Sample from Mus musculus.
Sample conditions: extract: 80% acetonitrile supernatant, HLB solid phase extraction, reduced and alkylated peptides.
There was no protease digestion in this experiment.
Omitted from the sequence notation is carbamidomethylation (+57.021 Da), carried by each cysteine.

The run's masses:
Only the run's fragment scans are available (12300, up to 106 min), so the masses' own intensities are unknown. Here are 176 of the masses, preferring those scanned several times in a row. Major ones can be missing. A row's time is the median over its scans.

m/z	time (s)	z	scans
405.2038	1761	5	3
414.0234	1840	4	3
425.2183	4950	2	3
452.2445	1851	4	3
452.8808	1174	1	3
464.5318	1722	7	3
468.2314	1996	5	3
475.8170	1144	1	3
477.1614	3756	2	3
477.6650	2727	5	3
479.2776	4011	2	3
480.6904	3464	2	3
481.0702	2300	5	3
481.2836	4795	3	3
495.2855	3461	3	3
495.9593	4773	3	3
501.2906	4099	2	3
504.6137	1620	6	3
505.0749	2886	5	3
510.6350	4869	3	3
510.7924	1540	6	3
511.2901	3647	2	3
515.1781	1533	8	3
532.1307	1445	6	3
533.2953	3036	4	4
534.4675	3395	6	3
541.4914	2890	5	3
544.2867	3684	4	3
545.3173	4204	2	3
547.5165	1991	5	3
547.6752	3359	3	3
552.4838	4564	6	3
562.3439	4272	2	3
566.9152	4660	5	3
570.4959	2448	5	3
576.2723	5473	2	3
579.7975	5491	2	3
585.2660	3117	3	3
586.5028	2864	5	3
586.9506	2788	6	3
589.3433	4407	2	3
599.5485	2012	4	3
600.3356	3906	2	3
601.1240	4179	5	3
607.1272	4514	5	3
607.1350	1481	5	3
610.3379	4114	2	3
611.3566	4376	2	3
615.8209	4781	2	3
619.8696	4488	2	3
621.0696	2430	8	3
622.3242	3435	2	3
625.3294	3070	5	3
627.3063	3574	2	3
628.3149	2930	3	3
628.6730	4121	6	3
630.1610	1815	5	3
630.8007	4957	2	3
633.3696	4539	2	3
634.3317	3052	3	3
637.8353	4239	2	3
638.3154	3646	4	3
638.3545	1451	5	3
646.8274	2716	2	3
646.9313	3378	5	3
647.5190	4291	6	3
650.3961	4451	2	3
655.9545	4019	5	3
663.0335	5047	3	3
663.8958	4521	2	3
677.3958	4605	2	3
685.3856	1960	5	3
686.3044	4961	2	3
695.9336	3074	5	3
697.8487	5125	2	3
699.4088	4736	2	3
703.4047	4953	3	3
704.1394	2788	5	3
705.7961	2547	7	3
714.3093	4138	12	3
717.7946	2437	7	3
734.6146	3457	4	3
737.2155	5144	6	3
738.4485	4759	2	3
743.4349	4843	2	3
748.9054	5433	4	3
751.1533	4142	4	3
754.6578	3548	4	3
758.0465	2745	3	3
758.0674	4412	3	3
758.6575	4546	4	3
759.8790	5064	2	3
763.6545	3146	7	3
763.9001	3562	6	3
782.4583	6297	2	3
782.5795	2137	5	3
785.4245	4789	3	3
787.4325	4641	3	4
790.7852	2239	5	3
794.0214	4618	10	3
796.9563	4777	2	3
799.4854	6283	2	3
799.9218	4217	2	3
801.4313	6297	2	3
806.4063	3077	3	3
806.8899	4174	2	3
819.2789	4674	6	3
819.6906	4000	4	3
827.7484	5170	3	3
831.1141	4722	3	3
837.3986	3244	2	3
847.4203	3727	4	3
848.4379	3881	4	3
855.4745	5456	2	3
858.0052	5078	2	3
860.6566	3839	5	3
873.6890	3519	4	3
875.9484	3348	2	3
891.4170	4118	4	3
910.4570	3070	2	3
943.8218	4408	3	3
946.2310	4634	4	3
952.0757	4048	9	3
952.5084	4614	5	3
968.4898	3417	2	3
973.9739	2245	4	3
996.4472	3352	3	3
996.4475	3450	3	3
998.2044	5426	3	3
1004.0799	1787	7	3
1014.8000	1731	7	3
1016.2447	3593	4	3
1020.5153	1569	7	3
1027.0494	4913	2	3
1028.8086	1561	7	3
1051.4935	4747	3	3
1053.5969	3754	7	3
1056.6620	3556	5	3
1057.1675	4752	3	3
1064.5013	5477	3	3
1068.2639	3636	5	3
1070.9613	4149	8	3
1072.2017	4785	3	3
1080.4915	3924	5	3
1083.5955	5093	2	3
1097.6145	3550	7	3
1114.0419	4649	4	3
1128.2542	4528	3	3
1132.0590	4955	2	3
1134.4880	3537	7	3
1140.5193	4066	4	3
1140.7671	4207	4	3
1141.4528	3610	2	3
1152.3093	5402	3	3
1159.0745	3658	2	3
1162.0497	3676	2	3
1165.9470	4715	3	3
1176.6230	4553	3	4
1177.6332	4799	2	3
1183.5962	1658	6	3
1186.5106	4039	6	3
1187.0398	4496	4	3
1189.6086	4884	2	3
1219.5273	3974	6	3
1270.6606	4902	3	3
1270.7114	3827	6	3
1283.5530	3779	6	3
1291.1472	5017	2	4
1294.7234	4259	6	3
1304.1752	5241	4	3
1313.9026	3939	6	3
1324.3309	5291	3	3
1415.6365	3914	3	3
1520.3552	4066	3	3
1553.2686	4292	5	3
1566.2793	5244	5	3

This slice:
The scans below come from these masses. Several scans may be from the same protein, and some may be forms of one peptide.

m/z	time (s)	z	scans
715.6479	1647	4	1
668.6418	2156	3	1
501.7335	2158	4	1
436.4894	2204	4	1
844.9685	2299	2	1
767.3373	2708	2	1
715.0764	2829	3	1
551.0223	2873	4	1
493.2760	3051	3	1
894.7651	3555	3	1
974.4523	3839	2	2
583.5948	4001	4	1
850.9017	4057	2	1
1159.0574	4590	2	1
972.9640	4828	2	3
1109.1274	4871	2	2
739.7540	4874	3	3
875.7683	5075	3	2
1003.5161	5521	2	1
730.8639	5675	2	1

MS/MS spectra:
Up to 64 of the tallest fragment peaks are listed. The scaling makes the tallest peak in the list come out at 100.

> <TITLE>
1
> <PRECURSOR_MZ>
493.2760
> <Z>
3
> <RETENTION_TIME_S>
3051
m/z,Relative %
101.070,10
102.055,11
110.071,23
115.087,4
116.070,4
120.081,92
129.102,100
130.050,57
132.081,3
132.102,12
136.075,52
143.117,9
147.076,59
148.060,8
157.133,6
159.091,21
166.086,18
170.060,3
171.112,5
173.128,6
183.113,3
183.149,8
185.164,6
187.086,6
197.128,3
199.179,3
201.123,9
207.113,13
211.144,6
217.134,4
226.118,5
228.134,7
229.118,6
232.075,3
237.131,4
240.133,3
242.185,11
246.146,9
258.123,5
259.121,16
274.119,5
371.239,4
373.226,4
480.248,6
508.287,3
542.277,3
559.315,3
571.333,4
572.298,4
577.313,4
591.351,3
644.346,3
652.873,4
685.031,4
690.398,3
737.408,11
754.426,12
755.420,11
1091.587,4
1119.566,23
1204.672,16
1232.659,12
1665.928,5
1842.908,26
Annotation: imm. Q at 101.070; imm. F at 120.081; y1-NH3 at 130.050; y1 at 147.076; y2-H2O at 228.134; y2-NH3 at 229.118; b2 at 242.185; y2 at 246.146; b3 at 373.226; b5 at 577.313; b6 at 690.398; a11 at 1204.672; b11 at 1232.659
What it could be:
* LKMFGIDKDAIVQ [very high, 98%]
Protein: Transketolase (Tkt, P40142)

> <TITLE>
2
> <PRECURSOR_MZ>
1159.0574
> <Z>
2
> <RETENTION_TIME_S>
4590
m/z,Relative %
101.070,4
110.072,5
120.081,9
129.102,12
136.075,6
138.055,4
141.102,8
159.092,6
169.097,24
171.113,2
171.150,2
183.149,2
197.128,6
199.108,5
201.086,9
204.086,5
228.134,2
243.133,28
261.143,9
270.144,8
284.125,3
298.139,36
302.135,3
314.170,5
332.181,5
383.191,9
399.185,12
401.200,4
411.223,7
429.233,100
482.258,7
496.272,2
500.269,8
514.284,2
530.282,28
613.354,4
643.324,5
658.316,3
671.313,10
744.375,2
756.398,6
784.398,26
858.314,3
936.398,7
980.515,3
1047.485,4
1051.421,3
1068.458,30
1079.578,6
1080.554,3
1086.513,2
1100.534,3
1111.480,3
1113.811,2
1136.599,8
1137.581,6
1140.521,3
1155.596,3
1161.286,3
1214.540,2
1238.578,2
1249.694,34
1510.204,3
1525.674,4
Annotation: imm. Q at 101.070; int PA-CO at 141.102; int PA at 169.097; int GL at 171.113; a2 at 171.150; int TP at 199.108; int AE at 201.086; y2-H2O at 243.133; y2 at 261.143; int TPA at 270.144; int VDS-H2O at 284.125; int PAE at 298.139; int VDS at 302.135; b3 at 314.170; y3 at 332.181; b4-H2O at 383.191; int TPAE at 399.185; b4 at 401.200; y4-H2O at 411.223; y4 at 429.233; b5-H2O at 482.258; b5 at 500.269; y5 at 530.282; b6 at 613.354; y7-H2O at 756.398
What it could be:
* VVDSVLETQDLDGDGLMTPAEL [high, 90%]
Protein: Cell growth regulator with EF hand domain protein 1 (Cgref1, Q8R1U2)

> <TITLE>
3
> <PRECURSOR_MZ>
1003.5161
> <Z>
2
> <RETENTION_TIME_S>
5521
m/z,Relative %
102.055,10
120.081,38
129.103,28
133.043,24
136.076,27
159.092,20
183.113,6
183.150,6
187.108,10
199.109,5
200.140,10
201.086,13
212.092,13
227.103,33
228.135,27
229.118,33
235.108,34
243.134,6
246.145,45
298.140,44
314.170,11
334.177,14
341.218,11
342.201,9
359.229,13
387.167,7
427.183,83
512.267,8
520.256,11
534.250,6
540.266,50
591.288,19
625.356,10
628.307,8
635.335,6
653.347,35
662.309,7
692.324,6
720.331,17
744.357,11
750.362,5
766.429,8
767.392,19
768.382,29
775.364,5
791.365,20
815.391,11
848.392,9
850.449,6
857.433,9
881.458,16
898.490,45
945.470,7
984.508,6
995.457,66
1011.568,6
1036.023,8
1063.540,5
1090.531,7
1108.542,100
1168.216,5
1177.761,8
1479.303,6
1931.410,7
Annotation: imm. E at 102.055; imm. F at 120.081; imm. Y at 136.076; imm. W at 159.092; int PE-CO at 199.109; int AE at 201.086; int PE at 227.103; y2-H2O at 228.135; y2-NH3 at 229.118; b2 at 235.108; int EL at 243.134; y2 at 246.145; int PEA at 298.140; int AEL at 314.170; b3 at 334.177; y3-H2O at 341.218; y3-NH3 at 342.201; y3 at 359.229; int WAE at 387.167; int PEAE at 427.183; b4 at 520.256; int PEAEL at 540.266; b5 at 591.288; int PEAELL at 653.347; b6 at 720.331; b7 at 791.365; b8 at 848.392; y8-NH3 at 881.458; y8 at 898.490; b9 at 995.457; y9 at 1011.568; b10-H2O at 1090.531; b10 at 1108.542
What it could be:
* YAVWAEAGFLPEAELLNL [very high, 99%]
Protein: Transketolase (Tkt, P40142)

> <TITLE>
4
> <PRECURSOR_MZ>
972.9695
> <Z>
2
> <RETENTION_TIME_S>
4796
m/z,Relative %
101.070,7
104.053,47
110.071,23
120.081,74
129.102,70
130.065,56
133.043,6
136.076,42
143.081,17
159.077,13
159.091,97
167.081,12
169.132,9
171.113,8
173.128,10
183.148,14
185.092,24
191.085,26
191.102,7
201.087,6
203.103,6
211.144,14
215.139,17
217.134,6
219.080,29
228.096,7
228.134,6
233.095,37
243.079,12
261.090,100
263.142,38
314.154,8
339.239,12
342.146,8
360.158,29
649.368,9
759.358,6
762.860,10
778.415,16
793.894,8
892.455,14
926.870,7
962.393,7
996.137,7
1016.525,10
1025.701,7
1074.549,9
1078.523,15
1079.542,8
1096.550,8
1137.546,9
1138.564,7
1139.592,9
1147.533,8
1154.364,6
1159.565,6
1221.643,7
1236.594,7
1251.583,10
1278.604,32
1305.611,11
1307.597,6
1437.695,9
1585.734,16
Annotation: imm. M at 104.053; imm. F at 120.081; imm. Y at 136.076; int SA at 159.077; imm. W at 159.091; int PL-CO at 183.148; int SM-CO at 191.085; int PL at 211.144; int SM at 219.080; a2 at 233.095; b2-H2O at 243.079; b2 at 261.090; y2 at 263.142; int PLK at 339.239; b3-H2O at 342.146; b3 at 360.158; int PLKYF at 649.368; b12²⁺ at 762.860; int PLKYFE at 778.415; b9 at 1137.546; b10 at 1251.583; b11 at 1437.695
What it could be:
* EMVPLKYFENWSASMI [high, 90%]
Protein: Cytochrome c oxidase subunit 2 (Mtco2, P00405)

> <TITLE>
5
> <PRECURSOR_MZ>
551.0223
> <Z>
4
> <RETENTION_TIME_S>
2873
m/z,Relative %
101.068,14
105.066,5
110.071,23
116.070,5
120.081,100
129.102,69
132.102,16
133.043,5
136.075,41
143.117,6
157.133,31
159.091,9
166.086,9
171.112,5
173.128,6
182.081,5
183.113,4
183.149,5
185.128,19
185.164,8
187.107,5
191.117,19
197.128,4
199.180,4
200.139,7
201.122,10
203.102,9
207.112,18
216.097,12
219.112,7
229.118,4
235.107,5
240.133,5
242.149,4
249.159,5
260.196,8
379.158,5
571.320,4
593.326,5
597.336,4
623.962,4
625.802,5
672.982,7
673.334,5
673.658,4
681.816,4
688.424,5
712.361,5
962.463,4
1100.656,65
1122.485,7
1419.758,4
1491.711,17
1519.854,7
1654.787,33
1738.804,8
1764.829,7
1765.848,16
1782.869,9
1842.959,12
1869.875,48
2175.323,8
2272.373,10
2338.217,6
Annotation: imm. H at 110.071; imm. F at 120.081; y1 at 132.102; imm. C(cam) at 133.043; imm. Y at 136.075; a2 at 157.133; b2 at 185.128; int AF-CO at 191.117; int AK at 200.139; int FS-CO at 207.112; int SQ at 216.097; int AF at 219.112; int FS at 235.107; int LQ at 242.149; y2 at 260.196; int SQY at 379.158; y5 at 597.336; y15³⁺ at 623.962; y16³⁺ at 672.982; y6 at 712.361; y8 at 962.463; y9 at 1122.485; y12 at 1491.711; y13 at 1654.787; y14-H2O at 1764.829; y15 at 1869.875
What it could be:
* IAFSQYLQKCSYDEHAKL [very high, 99%]
Protein: Albumin (Alb, P07724)

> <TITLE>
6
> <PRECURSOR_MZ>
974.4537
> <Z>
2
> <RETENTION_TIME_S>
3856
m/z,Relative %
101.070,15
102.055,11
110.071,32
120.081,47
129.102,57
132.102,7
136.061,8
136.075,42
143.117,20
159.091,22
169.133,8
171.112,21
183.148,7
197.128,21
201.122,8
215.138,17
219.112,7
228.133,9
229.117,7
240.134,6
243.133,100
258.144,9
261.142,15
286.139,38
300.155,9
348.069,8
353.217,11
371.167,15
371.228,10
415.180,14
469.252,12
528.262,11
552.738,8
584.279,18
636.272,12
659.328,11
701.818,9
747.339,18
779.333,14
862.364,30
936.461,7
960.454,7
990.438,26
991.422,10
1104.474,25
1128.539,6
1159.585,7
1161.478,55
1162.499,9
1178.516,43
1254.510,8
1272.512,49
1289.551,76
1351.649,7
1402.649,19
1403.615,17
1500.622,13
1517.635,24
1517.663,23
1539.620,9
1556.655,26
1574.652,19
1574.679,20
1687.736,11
Annotation: imm. Q at 101.070; imm. E at 102.055; imm. H at 110.071; imm. F at 120.081; y1 at 132.102; imm. Y at 136.075; int GL-CO at 143.117; int GL at 171.112; int LD-CO at 201.122; b2 at 219.112; int LD at 229.117; y2-H2O at 243.133; y2 at 261.142; int LDG at 286.139; int GLE at 300.155; int DGLE at 415.180; b4 at 469.252; y5-H2O at 528.262; b9²⁺ at 552.738; b5 at 584.279; b11-H2O²⁺ at 636.272; b12²⁺ at 701.818; b6 at 747.339; b14-NH3²⁺ at 779.333; b7 at 862.364; b8 at 990.438; b9 at 1104.474; b10 at 1161.478; b11-NH3 at 1272.512; b11 at 1289.551; b12 at 1402.649; b13-NH3 at 1500.622; b13 at 1517.663; b14-H2O at 1556.655; b14 at 1574.679; b15 at 1687.736
What it could be:
* FALHDYDQNGQLDGLEL [very high, 99%]
Protein: Cell growth regulator with EF hand domain protein 1 (Cgref1, Q8R1U2)

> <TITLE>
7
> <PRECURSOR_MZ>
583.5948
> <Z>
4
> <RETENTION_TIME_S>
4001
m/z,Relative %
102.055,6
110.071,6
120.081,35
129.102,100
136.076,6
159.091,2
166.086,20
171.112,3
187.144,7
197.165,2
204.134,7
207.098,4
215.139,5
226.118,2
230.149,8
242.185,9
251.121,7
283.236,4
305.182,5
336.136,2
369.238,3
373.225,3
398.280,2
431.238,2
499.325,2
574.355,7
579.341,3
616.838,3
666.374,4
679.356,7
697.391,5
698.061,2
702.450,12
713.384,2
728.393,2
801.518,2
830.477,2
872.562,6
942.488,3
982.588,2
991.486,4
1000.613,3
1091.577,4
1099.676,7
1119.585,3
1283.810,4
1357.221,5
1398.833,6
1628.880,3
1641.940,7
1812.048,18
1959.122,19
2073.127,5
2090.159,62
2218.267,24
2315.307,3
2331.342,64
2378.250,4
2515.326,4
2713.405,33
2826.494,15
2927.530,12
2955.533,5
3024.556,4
Compared with scan 1, the neutral mass is about 853.54 Da heavier. Shared peaks include scan 1's b2 and b3. Shifted by that mass: scan 1's y1 to 1000.613 (y10 here), y2 to 1099.676 (y11 here).
Annotation: imm. F at 120.081; int GI at 171.112; y2 at 204.134; int TK at 230.149; b2 at 242.185; y3 at 305.182; int MFG at 336.136; b3 at 373.225; y5-H2O at 499.325; y6 at 574.355; p-NH3⁴⁺ at 579.341; b11²⁺ at 616.838; b12²⁺ at 666.374; y20³⁺ at 697.391; y7 at 702.450; y8 at 801.518; y9 at 872.562; y10 at 1000.613; y11 at 1099.676; b10 at 1119.585; y13 at 1283.810; y14 at 1398.833; y16 at 1641.940; y18 at 1812.048; y19 at 1959.122; y20-NH3 at 2073.127; y20 at 2090.159; y21 at 2218.267; p at 2331.342
What it could be:
* LKMFGIDKDAIVQAVKGLVTKG [very high, 99%]
Protein: Transketolase (Tkt, P40142)

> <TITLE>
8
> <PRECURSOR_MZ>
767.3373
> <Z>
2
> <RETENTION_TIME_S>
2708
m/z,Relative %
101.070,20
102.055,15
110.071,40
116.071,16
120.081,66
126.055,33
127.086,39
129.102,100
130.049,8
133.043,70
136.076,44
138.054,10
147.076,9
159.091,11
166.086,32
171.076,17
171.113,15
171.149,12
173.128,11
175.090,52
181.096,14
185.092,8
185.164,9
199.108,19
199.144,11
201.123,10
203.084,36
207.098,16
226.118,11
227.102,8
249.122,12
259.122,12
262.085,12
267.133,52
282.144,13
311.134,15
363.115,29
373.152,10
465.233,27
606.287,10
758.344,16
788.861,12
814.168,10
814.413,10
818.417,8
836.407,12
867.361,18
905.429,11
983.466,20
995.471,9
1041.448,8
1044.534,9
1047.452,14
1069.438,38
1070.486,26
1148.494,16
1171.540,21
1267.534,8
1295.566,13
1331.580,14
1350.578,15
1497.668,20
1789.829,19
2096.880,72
Annotation: imm. E at 102.055; imm. F at 120.081; imm. C(cam) at 133.043; y1 at 166.086; a2 at 175.090; b2 at 203.084; y2-H2O at 249.122; y2 at 267.133; b3 at 363.115; y4 at 465.233; p-H2O²⁺ at 758.344; y7 at 836.407; y8 at 983.466; a9 at 1041.448; b9 at 1069.438; b10-H2O at 1148.494; y10 at 1171.540; b11 at 1267.534; y11 at 1331.580; b12-H2O at 1350.578
What it could be:
* AMCTSFKENPTTF [very high, 99%]
Protein: Albumin (Alb, P07724)

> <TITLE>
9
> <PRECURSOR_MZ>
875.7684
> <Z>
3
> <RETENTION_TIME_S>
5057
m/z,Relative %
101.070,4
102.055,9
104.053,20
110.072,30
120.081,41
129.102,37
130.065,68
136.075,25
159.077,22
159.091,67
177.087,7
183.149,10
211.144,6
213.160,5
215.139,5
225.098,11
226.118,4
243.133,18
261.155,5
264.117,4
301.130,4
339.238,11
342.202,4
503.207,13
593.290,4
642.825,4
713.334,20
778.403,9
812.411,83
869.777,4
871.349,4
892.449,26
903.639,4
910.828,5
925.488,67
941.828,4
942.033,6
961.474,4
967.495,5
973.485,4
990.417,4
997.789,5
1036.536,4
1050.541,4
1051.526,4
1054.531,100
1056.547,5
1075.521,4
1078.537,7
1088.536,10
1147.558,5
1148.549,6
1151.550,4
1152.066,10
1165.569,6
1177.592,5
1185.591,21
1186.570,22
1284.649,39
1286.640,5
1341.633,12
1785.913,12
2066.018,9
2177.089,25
Annotation: imm. E at 102.055; imm. M at 104.053; imm. H at 110.072; imm. F at 120.081; imm. Y at 136.075; y2-H2O at 159.077; imm. W at 159.091; y2 at 177.087; int PI-CO at 183.149; int PI at 211.144; int IV at 213.160; int LE-CO at 215.139; b2 at 225.098; int LE at 243.133; y3 at 264.117; int NW at 301.130; int PLK at 339.238; int VLE at 342.202; b4 at 503.207; b10²⁺ at 593.290; b11²⁺ at 642.825; b6 at 713.334; int PLKYFE at 778.403; b7 at 812.411; p-H2O³⁺ at 869.777; b8 at 925.488; b9-H2O at 1036.536; b9 at 1054.531; b18²⁺ at 1088.536; b10 at 1185.591; b11 at 1284.649; y11 at 1341.633; b15 at 1785.913
What it could be:
* HSFMPIVLEMVPLKYFENWSAS [very high, 99%]
Protein: Cytochrome c oxidase subunit 2 (Mtco2, P00405)

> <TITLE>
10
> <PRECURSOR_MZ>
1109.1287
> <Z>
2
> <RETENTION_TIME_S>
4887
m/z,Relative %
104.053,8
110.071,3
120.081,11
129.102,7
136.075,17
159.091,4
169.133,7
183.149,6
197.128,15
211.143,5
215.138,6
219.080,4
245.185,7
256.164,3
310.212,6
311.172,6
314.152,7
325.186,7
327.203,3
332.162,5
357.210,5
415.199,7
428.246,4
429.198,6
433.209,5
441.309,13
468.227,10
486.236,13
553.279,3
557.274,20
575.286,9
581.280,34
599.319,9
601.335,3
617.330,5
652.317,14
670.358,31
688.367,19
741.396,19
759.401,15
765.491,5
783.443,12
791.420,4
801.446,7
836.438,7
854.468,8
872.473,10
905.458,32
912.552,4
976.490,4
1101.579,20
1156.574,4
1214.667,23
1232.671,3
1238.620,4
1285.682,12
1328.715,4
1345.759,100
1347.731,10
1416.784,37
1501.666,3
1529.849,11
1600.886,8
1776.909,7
Annotation: imm. M at 104.053; imm. H at 110.071; imm. F at 120.081; int PV-CO at 169.133; int PI-CO at 183.149; int PV at 197.128; int PI at 211.143; int LT at 215.138; int SM at 219.080; y2 at 245.185; int AAL at 256.164; int PVI at 310.212; int NPV at 311.172; b3-H2O at 314.152; int PIN at 325.186; int AALA at 327.203; b3 at 332.162; int LTAA at 357.210; int SMLT at 433.209; y4 at 441.309; int PGAAHF at 581.280; b6-H2O at 599.319; b6 at 617.330; b7-H2O at 670.358; b7 at 688.367; y7 at 765.491; b8-H2O at 783.443; b8 at 801.446; b9-H2O at 854.468; y8 at 912.552; y13 at 1345.759; y14 at 1416.784
What it could be:
* LSMLTAALAPGAAHFPINPVIL [high, 85%]
* something else [very low, 15%]
Protein: Cell growth regulator with EF hand domain protein 1 (Cgref1, Q8R1U2)

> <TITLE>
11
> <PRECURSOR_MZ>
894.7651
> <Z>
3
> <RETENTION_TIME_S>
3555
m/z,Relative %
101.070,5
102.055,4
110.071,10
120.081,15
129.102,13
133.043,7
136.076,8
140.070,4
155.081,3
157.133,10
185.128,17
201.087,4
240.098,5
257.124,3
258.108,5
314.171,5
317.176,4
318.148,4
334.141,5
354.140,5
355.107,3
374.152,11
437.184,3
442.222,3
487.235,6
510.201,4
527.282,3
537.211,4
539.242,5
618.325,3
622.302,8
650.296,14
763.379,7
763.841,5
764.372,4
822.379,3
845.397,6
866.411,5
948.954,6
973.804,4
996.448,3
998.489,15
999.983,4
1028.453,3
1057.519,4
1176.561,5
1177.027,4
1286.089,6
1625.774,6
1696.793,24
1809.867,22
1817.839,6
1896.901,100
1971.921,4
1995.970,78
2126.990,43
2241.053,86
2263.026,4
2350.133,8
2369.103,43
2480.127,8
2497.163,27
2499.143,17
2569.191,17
Annotation: imm. Q at 101.070; imm. E at 102.055; imm. F at 120.081; imm. C(cam) at 133.043; a2 at 157.133; b2 at 185.128; int AE at 201.087; int EQ-H2O at 240.098; int EQ at 258.108; b3 at 314.171; int MVS at 318.148; y4 at 510.201; b5-NH3 at 539.242; y13²⁺ at 763.841; y7 at 866.411; y17²⁺ at 948.954; y18²⁺ at 998.489; b10 at 1057.519; y21-NH3²⁺ at 1176.561; y15 at 1696.793; y16 at 1809.867; y17 at 1896.901; y18 at 1995.970; y19 at 2126.990; y20 at 2241.053; y21 at 2369.103; y22-H2O at 2480.127; y23 at 2569.191
What it could be:
* IAEQNMVSIAVGCATRDRTVPFCS [very high, 99%]
Protein: Transketolase (Tkt, P40142)

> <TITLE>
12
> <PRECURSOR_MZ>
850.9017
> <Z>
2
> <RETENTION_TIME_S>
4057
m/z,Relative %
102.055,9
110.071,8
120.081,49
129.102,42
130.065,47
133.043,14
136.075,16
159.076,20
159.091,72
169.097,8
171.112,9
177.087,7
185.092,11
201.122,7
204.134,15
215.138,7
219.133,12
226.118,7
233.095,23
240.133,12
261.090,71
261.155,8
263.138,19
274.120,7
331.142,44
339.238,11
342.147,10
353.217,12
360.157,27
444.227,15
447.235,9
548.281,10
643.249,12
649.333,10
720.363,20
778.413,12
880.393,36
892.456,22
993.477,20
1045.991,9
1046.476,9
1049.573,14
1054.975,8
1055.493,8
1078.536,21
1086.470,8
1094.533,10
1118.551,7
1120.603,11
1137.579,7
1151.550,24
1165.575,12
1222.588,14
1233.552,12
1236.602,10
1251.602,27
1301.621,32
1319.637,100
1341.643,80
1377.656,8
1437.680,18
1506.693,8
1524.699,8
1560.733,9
Compared with scan 4, the neutral mass is about 244.14 Da lighter. Shared peaks include that scan's b2, b3, b10 and b11.
Annotation: a1 at 102.055; imm. F at 120.081; imm. Y at 136.075; y2-H2O at 159.076; imm. W at 159.091; y2 at 177.087; a2 at 233.095; b2 at 261.090; int PLK at 339.238; b3-H2O at 342.147; b3 at 360.157; int PLKYFE at 778.413; b10 at 1251.602; y11 at 1341.643; b11 at 1437.680; b12-H2O at 1506.693
What it could be:
* EMVPLKYFENWSAS [high, 90%]
Protein: Cytochrome c oxidase subunit 2 (Mtco2, P00405)

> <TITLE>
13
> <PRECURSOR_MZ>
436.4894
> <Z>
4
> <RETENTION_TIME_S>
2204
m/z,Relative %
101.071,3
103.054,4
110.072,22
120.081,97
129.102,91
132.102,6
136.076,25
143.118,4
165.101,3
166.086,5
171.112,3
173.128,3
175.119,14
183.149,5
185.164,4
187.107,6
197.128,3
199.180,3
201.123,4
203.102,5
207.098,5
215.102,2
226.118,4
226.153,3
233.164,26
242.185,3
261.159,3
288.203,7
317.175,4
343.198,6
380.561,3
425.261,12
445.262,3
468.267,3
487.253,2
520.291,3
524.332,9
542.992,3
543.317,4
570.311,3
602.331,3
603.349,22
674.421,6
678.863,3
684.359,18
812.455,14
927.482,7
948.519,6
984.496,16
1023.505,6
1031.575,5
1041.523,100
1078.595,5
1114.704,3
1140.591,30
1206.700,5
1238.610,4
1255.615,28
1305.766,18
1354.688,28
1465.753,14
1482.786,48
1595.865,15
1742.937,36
Annotation: imm. H at 110.072; imm. F at 120.081; y1 at 175.119; int VD-CO at 187.107; int VD at 215.102; a2 at 233.164; int IK at 242.185; b2 at 261.159; y2 at 288.203; b6-NH3²⁺ at 343.198; y3 at 425.261; y4 at 524.332; b5 at 603.349; y5 at 684.359; y6 at 812.455; y7 at 927.482; y8 at 984.496; y9-H2O at 1023.505; y9 at 1041.523; y10 at 1140.591; y11 at 1255.615; y12 at 1354.688; y13-NH3 at 1465.753; y13 at 1482.786; y14 at 1595.865; p at 1742.937
What it could be:
* FIKVDVGGDKCVHLR [very high, 99%]
Protein: Cystatin-B (Cstb, Q62426)

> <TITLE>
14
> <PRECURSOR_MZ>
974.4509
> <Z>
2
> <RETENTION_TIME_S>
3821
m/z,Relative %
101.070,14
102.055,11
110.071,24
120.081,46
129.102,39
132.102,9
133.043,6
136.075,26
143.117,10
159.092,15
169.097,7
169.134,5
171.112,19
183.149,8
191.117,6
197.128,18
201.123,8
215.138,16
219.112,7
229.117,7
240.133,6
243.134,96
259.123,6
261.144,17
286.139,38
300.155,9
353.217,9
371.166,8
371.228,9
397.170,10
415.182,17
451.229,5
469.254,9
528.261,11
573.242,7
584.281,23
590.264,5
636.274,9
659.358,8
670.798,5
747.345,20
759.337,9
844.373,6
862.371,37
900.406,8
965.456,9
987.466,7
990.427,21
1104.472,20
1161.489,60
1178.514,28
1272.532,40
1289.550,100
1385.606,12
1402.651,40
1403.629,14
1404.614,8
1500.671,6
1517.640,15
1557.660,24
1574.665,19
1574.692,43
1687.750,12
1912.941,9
Same precursor as scan 6. Shared peaks include that scan's b8, b9, b10, b11, b14, b15, y1 and y2.
Annotation: imm. Q at 101.070; imm. E at 102.055; imm. H at 110.071; imm. F at 120.081; y1 at 132.102; imm. Y at 136.075; int GL-CO at 143.117; int GL at 171.112; a2 at 191.117; int LD-CO at 201.123; b2 at 219.112; int LD at 229.117; y2-H2O at 243.134; y2 at 261.144; int LDG at 286.139; int GLE at 300.155; int DGLE at 415.182; b4 at 469.254; y5-H2O at 528.261; b5 at 584.281; b11-H2O²⁺ at 636.274; y6 at 659.358; b6 at 747.345; b13²⁺ at 759.337; b7 at 862.371; p-H2O²⁺ at 965.456; b8 at 990.427; b9 at 1104.472; b10 at 1161.489; b11-NH3 at 1272.532; b11 at 1289.550; b12-NH3 at 1385.606; b14-NH3 at 1557.660; b14 at 1574.692; b15 at 1687.750
What it could be:
* FALHDYDQNGQLDGLEL [high, 90%]
Protein: Cell growth regulator with EF hand domain protein 1 (Cgref1, Q8R1U2)

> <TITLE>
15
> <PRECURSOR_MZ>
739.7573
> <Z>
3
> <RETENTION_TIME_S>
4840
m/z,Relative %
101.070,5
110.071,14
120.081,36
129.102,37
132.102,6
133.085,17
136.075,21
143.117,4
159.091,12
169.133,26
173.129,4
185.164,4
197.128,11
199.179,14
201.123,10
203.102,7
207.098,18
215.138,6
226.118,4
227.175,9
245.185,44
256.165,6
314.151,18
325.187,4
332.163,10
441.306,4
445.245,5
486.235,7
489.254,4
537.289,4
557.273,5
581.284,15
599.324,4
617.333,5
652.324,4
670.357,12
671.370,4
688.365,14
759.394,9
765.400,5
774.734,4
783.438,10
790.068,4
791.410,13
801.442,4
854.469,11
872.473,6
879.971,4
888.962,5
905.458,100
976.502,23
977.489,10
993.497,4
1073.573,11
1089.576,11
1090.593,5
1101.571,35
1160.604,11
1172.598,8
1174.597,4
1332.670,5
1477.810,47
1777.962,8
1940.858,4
Same neutral mass as scan 10, at another charge. Shared peaks include scan 10's b3, b6, b7, b8, y2 and y4.
Annotation: imm. H at 110.071; imm. F at 120.081; y1 at 132.102; a2 at 173.129; b2 at 201.123; int APG at 226.118; y2-H2O at 227.175; y2 at 245.185; int AAL at 256.165; b3-H2O at 314.151; int PIN at 325.187; b3 at 332.163; y4 at 441.306; b4 at 445.245; int PGAAHF at 581.284; b6-H2O at 599.324; b6 at 617.333; b7-H2O at 670.357; b7 at 688.365; b8-H2O at 783.438; b8 at 801.442; b9-H2O at 854.469; b18-H2O²⁺ at 879.971; b18²⁺ at 888.962
What it could be:
* LSMLTAALAPGAAHFPINPVIL [high, 90%]
Protein: Cell growth regulator with EF hand domain protein 1 (Cgref1, Q8R1U2)

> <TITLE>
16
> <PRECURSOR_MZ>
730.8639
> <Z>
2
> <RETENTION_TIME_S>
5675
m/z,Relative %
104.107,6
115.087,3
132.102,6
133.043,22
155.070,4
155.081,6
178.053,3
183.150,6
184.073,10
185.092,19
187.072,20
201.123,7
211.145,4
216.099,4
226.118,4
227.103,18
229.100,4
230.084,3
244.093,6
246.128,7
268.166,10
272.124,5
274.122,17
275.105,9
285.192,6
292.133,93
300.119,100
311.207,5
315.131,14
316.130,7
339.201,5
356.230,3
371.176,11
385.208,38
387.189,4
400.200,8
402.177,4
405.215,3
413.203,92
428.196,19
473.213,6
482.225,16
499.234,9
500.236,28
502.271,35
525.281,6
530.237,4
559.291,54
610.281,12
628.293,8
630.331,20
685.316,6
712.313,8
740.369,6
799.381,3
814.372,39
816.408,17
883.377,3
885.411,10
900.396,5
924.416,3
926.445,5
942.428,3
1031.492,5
Annotation: imm. C(cam) at 133.043; int GDA at 244.093; y2-H2O at 274.122; y2 at 292.133; int DSP at 300.119; y4-NH3 at 559.291; y5-NH3 at 630.331; b9 at 814.372; b10 at 885.411
What it could be:
* AISGDADSPAKRLC [very low, 35%]
* something else [moderate, 65%]
Protein: Retinoblastoma-like protein 1 (Rbl1, Q64701), if the peptide is right

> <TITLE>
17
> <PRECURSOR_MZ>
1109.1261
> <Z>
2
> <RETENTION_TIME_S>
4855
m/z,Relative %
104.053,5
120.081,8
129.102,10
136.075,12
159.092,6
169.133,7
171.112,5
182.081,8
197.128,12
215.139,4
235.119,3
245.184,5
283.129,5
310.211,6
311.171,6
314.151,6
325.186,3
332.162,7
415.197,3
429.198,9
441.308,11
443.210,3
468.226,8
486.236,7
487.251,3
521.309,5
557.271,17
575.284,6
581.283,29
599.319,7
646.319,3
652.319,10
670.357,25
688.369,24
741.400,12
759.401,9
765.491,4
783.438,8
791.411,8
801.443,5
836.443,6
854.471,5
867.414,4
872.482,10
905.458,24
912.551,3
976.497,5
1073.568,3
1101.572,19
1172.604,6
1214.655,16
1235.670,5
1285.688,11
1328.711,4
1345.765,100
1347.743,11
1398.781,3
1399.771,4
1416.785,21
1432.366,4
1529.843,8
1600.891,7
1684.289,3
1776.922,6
The same precursor as scan 10. The peaks in common include that scan's b7, b8, y2, y4, y7, y8, y13 and y14.
Annotation: imm. M at 104.053; imm. F at 120.081; int PV-CO at 169.133; int PV at 197.128; int LT at 215.139; y2 at 245.184; int PVI at 310.211; int NPV at 311.171; b3-H2O at 314.151; int PIN at 325.186; b3 at 332.162; y4 at 441.308; int PGAAHF at 581.283; b6-H2O at 599.319; b7-H2O at 670.357; b7 at 688.369; y7 at 765.491; b8-H2O at 783.438; b8 at 801.443; b9-H2O at 854.471; b9 at 872.482; y8 at 912.551; y13-NH3 at 1328.711; y13 at 1345.765; y14-NH3 at 1399.771; y14 at 1416.785; y16 at 1600.891; b18 at 1776.922
What it could be:
* LSMLTAALAPGAAHFPINPVIL [high, 90%]
Protein: Cell growth regulator with EF hand domain protein 1 (Cgref1, Q8R1U2)

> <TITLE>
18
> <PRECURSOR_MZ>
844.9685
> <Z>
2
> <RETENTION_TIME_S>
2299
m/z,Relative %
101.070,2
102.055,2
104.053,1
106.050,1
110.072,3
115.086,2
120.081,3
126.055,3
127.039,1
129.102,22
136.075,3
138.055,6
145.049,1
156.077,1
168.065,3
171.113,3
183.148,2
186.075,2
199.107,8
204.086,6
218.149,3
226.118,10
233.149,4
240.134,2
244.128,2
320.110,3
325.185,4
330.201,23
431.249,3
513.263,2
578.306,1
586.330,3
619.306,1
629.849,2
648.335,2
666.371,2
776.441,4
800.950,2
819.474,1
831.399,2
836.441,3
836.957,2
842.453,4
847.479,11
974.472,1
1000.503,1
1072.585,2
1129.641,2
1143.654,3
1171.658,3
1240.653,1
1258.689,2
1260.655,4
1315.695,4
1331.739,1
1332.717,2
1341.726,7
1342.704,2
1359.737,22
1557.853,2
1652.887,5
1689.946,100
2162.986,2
Annotation: imm. Q at 101.070; imm. Y at 136.075; y2 at 233.149; int PQV at 325.185; y3 at 330.201; y4 at 431.249; int PQVST at 513.263; b10²⁺ at 586.330; b11²⁺ at 629.849; b6 at 776.441; y8 at 842.453; b7 at 847.479; b9 at 1072.585; b10 at 1171.658; b11 at 1258.689; a12 at 1331.739; b12-H2O at 1341.726; b12-NH3 at 1342.704; b12 at 1359.737; b14 at 1557.853
What it could be:
* VRYTQKAPQVSTPTL [very high, 99%]
Protein: Albumin (Alb, P07724)

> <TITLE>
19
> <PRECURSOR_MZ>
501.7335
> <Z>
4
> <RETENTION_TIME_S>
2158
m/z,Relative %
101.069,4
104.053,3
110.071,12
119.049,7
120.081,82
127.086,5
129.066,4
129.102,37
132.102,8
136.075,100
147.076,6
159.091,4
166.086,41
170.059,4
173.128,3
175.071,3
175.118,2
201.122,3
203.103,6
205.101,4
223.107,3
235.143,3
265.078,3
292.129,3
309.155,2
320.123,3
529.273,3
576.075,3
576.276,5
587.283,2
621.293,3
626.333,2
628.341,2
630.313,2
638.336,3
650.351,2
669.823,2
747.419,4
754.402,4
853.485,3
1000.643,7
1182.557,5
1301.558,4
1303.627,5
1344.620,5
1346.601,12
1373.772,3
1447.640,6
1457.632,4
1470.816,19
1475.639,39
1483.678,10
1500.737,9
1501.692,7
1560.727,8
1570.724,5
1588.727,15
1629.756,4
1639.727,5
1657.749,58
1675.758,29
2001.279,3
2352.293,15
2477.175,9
Annotation: imm. Q at 101.069; imm. H at 110.071; imm. F at 120.081; imm. Y at 136.075; a2 at 147.076; y1 at 166.086; int LS-CO at 173.128; b2 at 175.071; int LS at 201.122; int YQ at 292.129; b3-H2O at 320.123; b11 at 1346.601; a12 at 1447.640; b12-H2O at 1457.632; b12 at 1475.639; a13 at 1560.727; b13-H2O at 1570.724; b13 at 1588.727; b14-H2O at 1657.749; b14 at 1675.758
What it could be:
* SSYQTNKERHDELSYF [high, 90%]
Protein: Cystatin-B (Cstb, Q62426)

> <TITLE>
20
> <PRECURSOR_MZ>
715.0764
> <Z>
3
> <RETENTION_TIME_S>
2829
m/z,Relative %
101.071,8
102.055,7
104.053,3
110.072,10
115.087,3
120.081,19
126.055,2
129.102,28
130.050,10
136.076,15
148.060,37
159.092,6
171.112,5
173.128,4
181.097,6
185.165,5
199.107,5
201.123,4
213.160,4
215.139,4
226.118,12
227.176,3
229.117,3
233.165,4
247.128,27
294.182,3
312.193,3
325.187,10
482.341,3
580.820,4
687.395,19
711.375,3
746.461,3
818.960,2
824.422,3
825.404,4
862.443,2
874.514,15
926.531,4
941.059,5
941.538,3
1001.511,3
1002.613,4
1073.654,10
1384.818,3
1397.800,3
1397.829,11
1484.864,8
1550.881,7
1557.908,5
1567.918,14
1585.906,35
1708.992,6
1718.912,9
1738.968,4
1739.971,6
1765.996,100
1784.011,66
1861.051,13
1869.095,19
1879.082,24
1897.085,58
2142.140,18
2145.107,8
Annotation: imm. Q at 101.071; imm. E at 102.055; y1-H2O at 130.050; imm. Y at 136.076; y1 at 148.060; int TP-CO at 171.112; int TP-H2O at 181.097; int LV-CO at 185.165; int TP at 199.107; int LV at 213.160; int TL at 215.139; int PQ at 226.118; b2 at 227.176; y2-H2O at 229.117; b4-NH3²⁺ at 233.165; y2 at 247.128; int PTL-H2O at 294.182; int PTL at 312.193; int PQV at 325.187; b4 at 482.341; b6 at 746.461; b7 at 874.514; b8 at 1002.613; b9 at 1073.654; b12 at 1397.829; b13 at 1484.864; a14 at 1557.908; b14-H2O at 1567.918; b14 at 1585.906; b16-H2O at 1765.996; b16 at 1784.011; a17 at 1869.095; b17-H2O at 1879.082; b17 at 1897.085
What it could be:
* ILVRYTQKAPQVSTPTLVE [very high, 99%]
Protein: Albumin (Alb, P07724)

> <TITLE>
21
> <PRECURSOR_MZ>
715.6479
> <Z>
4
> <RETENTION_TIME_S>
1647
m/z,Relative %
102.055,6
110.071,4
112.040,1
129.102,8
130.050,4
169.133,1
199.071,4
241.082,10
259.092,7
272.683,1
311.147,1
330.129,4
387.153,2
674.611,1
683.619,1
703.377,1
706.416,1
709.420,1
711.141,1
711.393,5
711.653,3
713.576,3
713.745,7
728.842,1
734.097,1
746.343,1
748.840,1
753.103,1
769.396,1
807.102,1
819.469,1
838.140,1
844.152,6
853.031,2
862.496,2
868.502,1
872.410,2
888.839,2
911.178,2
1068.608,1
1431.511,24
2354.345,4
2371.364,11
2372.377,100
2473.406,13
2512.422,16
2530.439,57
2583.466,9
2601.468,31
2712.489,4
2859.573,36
Annotation: none
What it could be: unknown

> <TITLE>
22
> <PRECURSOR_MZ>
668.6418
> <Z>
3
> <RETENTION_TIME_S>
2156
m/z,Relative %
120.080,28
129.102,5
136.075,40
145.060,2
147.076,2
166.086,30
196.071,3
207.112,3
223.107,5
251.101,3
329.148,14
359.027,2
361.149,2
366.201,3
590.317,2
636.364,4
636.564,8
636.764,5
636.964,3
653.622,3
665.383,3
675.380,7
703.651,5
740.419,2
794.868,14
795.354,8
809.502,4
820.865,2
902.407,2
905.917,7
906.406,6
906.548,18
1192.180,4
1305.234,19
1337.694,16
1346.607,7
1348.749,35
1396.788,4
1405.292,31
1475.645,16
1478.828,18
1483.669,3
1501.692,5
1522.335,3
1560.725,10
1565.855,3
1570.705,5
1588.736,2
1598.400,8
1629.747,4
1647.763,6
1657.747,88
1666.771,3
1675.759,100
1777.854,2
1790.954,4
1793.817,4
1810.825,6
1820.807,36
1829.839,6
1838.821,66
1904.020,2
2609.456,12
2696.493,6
Same neutral mass as scan 19, at another charge and at about the same time. The peaks in common include that scan's b11, b12, b13, b14 and y1.
Annotation: imm. F at 120.080; imm. Y at 136.075; a2 at 147.076; y1 at 166.086; int SY-CO at 223.107; int SY at 251.101; y2 at 329.148; b13²⁺ at 794.868; b11 at 1346.607; b12 at 1475.645; a13 at 1560.725; b13 at 1588.736; a14 at 1647.763; b14-H2O at 1657.747; y13 at 1666.771; b14 at 1675.759; a15 at 1810.825; b15-H2O at 1820.807; y14 at 1829.839; b15 at 1838.821
What it could be:
* SSYQTNKERHDELSYF [high, 90%]
Protein: Cystatin-B (Cstb, Q62426)

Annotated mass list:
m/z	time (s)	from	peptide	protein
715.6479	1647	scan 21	no label	-
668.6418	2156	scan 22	SSYQTNKERHDELSYF	Cstb
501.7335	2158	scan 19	SSYQTNKERHDELSYF	Cstb
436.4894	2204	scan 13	FIKVDVGGDKCVHLR	Cstb
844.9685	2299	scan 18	VRYTQKAPQVSTPTL	Alb
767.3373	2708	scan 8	AMCTSFKENPTTF	Alb
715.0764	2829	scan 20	ILVRYTQKAPQVSTPTLVE	Alb
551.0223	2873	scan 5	IAFSQYLQKCSYDEHAKL	Alb
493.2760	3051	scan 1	LKMFGIDKDAIVQ	Tkt
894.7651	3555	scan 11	IAEQNMVSIAVGCATRDRTVPFCS	Tkt
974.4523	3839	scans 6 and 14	FALHDYDQNGQLDGLEL	Cgref1
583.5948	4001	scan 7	LKMFGIDKDAIVQAVKGLVTKG	Tkt
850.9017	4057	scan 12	EMVPLKYFENWSAS	Mtco2
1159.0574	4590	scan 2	VVDSVLETQDLDGDGLMTPAEL	Cgref1
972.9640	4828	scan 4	EMVPLKYFENWSASMI	Mtco2
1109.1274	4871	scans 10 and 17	LSMLTAALAPGAAHFPINPVIL	Cgref1
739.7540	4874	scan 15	LSMLTAALAPGAAHFPINPVIL	Cgref1
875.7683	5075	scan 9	HSFMPIVLEMVPLKYFENWSAS	Mtco2
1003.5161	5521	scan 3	YAVWAEAGFLPEAELLNL	Tkt
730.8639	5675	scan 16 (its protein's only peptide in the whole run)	AISGDADSPAKRLC (only a guess)	Rbl1, if the peptide is right (rests on one peptide)

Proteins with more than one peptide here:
- Scans 1, 3, 7 and 11: 4 peptides of Transketolase (Tkt, P40142). These scans cover residues 83-100, 364-387 and 602-623 of its 623 residues.
- Scans 2, 6, 10, 14, 15 and 17: 3 peptides of Cell growth regulator with EF hand domain protein 1 (Cgref1, Q8R1U2). These scans cover residues 80-140 of its 281 residues.
- Scans 4, 9 and 12: 3 peptides of Cytochrome c oxidase subunit 2 (Mtco2, P00405). These scans cover residues 204-227 of its 227 residues.
- Scans 5, 8, 18 and 20: 4 peptides of Albumin (Alb, P07724). These scans cover residues 49-66, 146-158 and 431-449 of its 608 residues.
- Scans 13, 19 and 22: 2 peptides of Cystatin-B (Cstb, Q62426). These scans cover residues 54-68 and 83-98 of its 98 residues.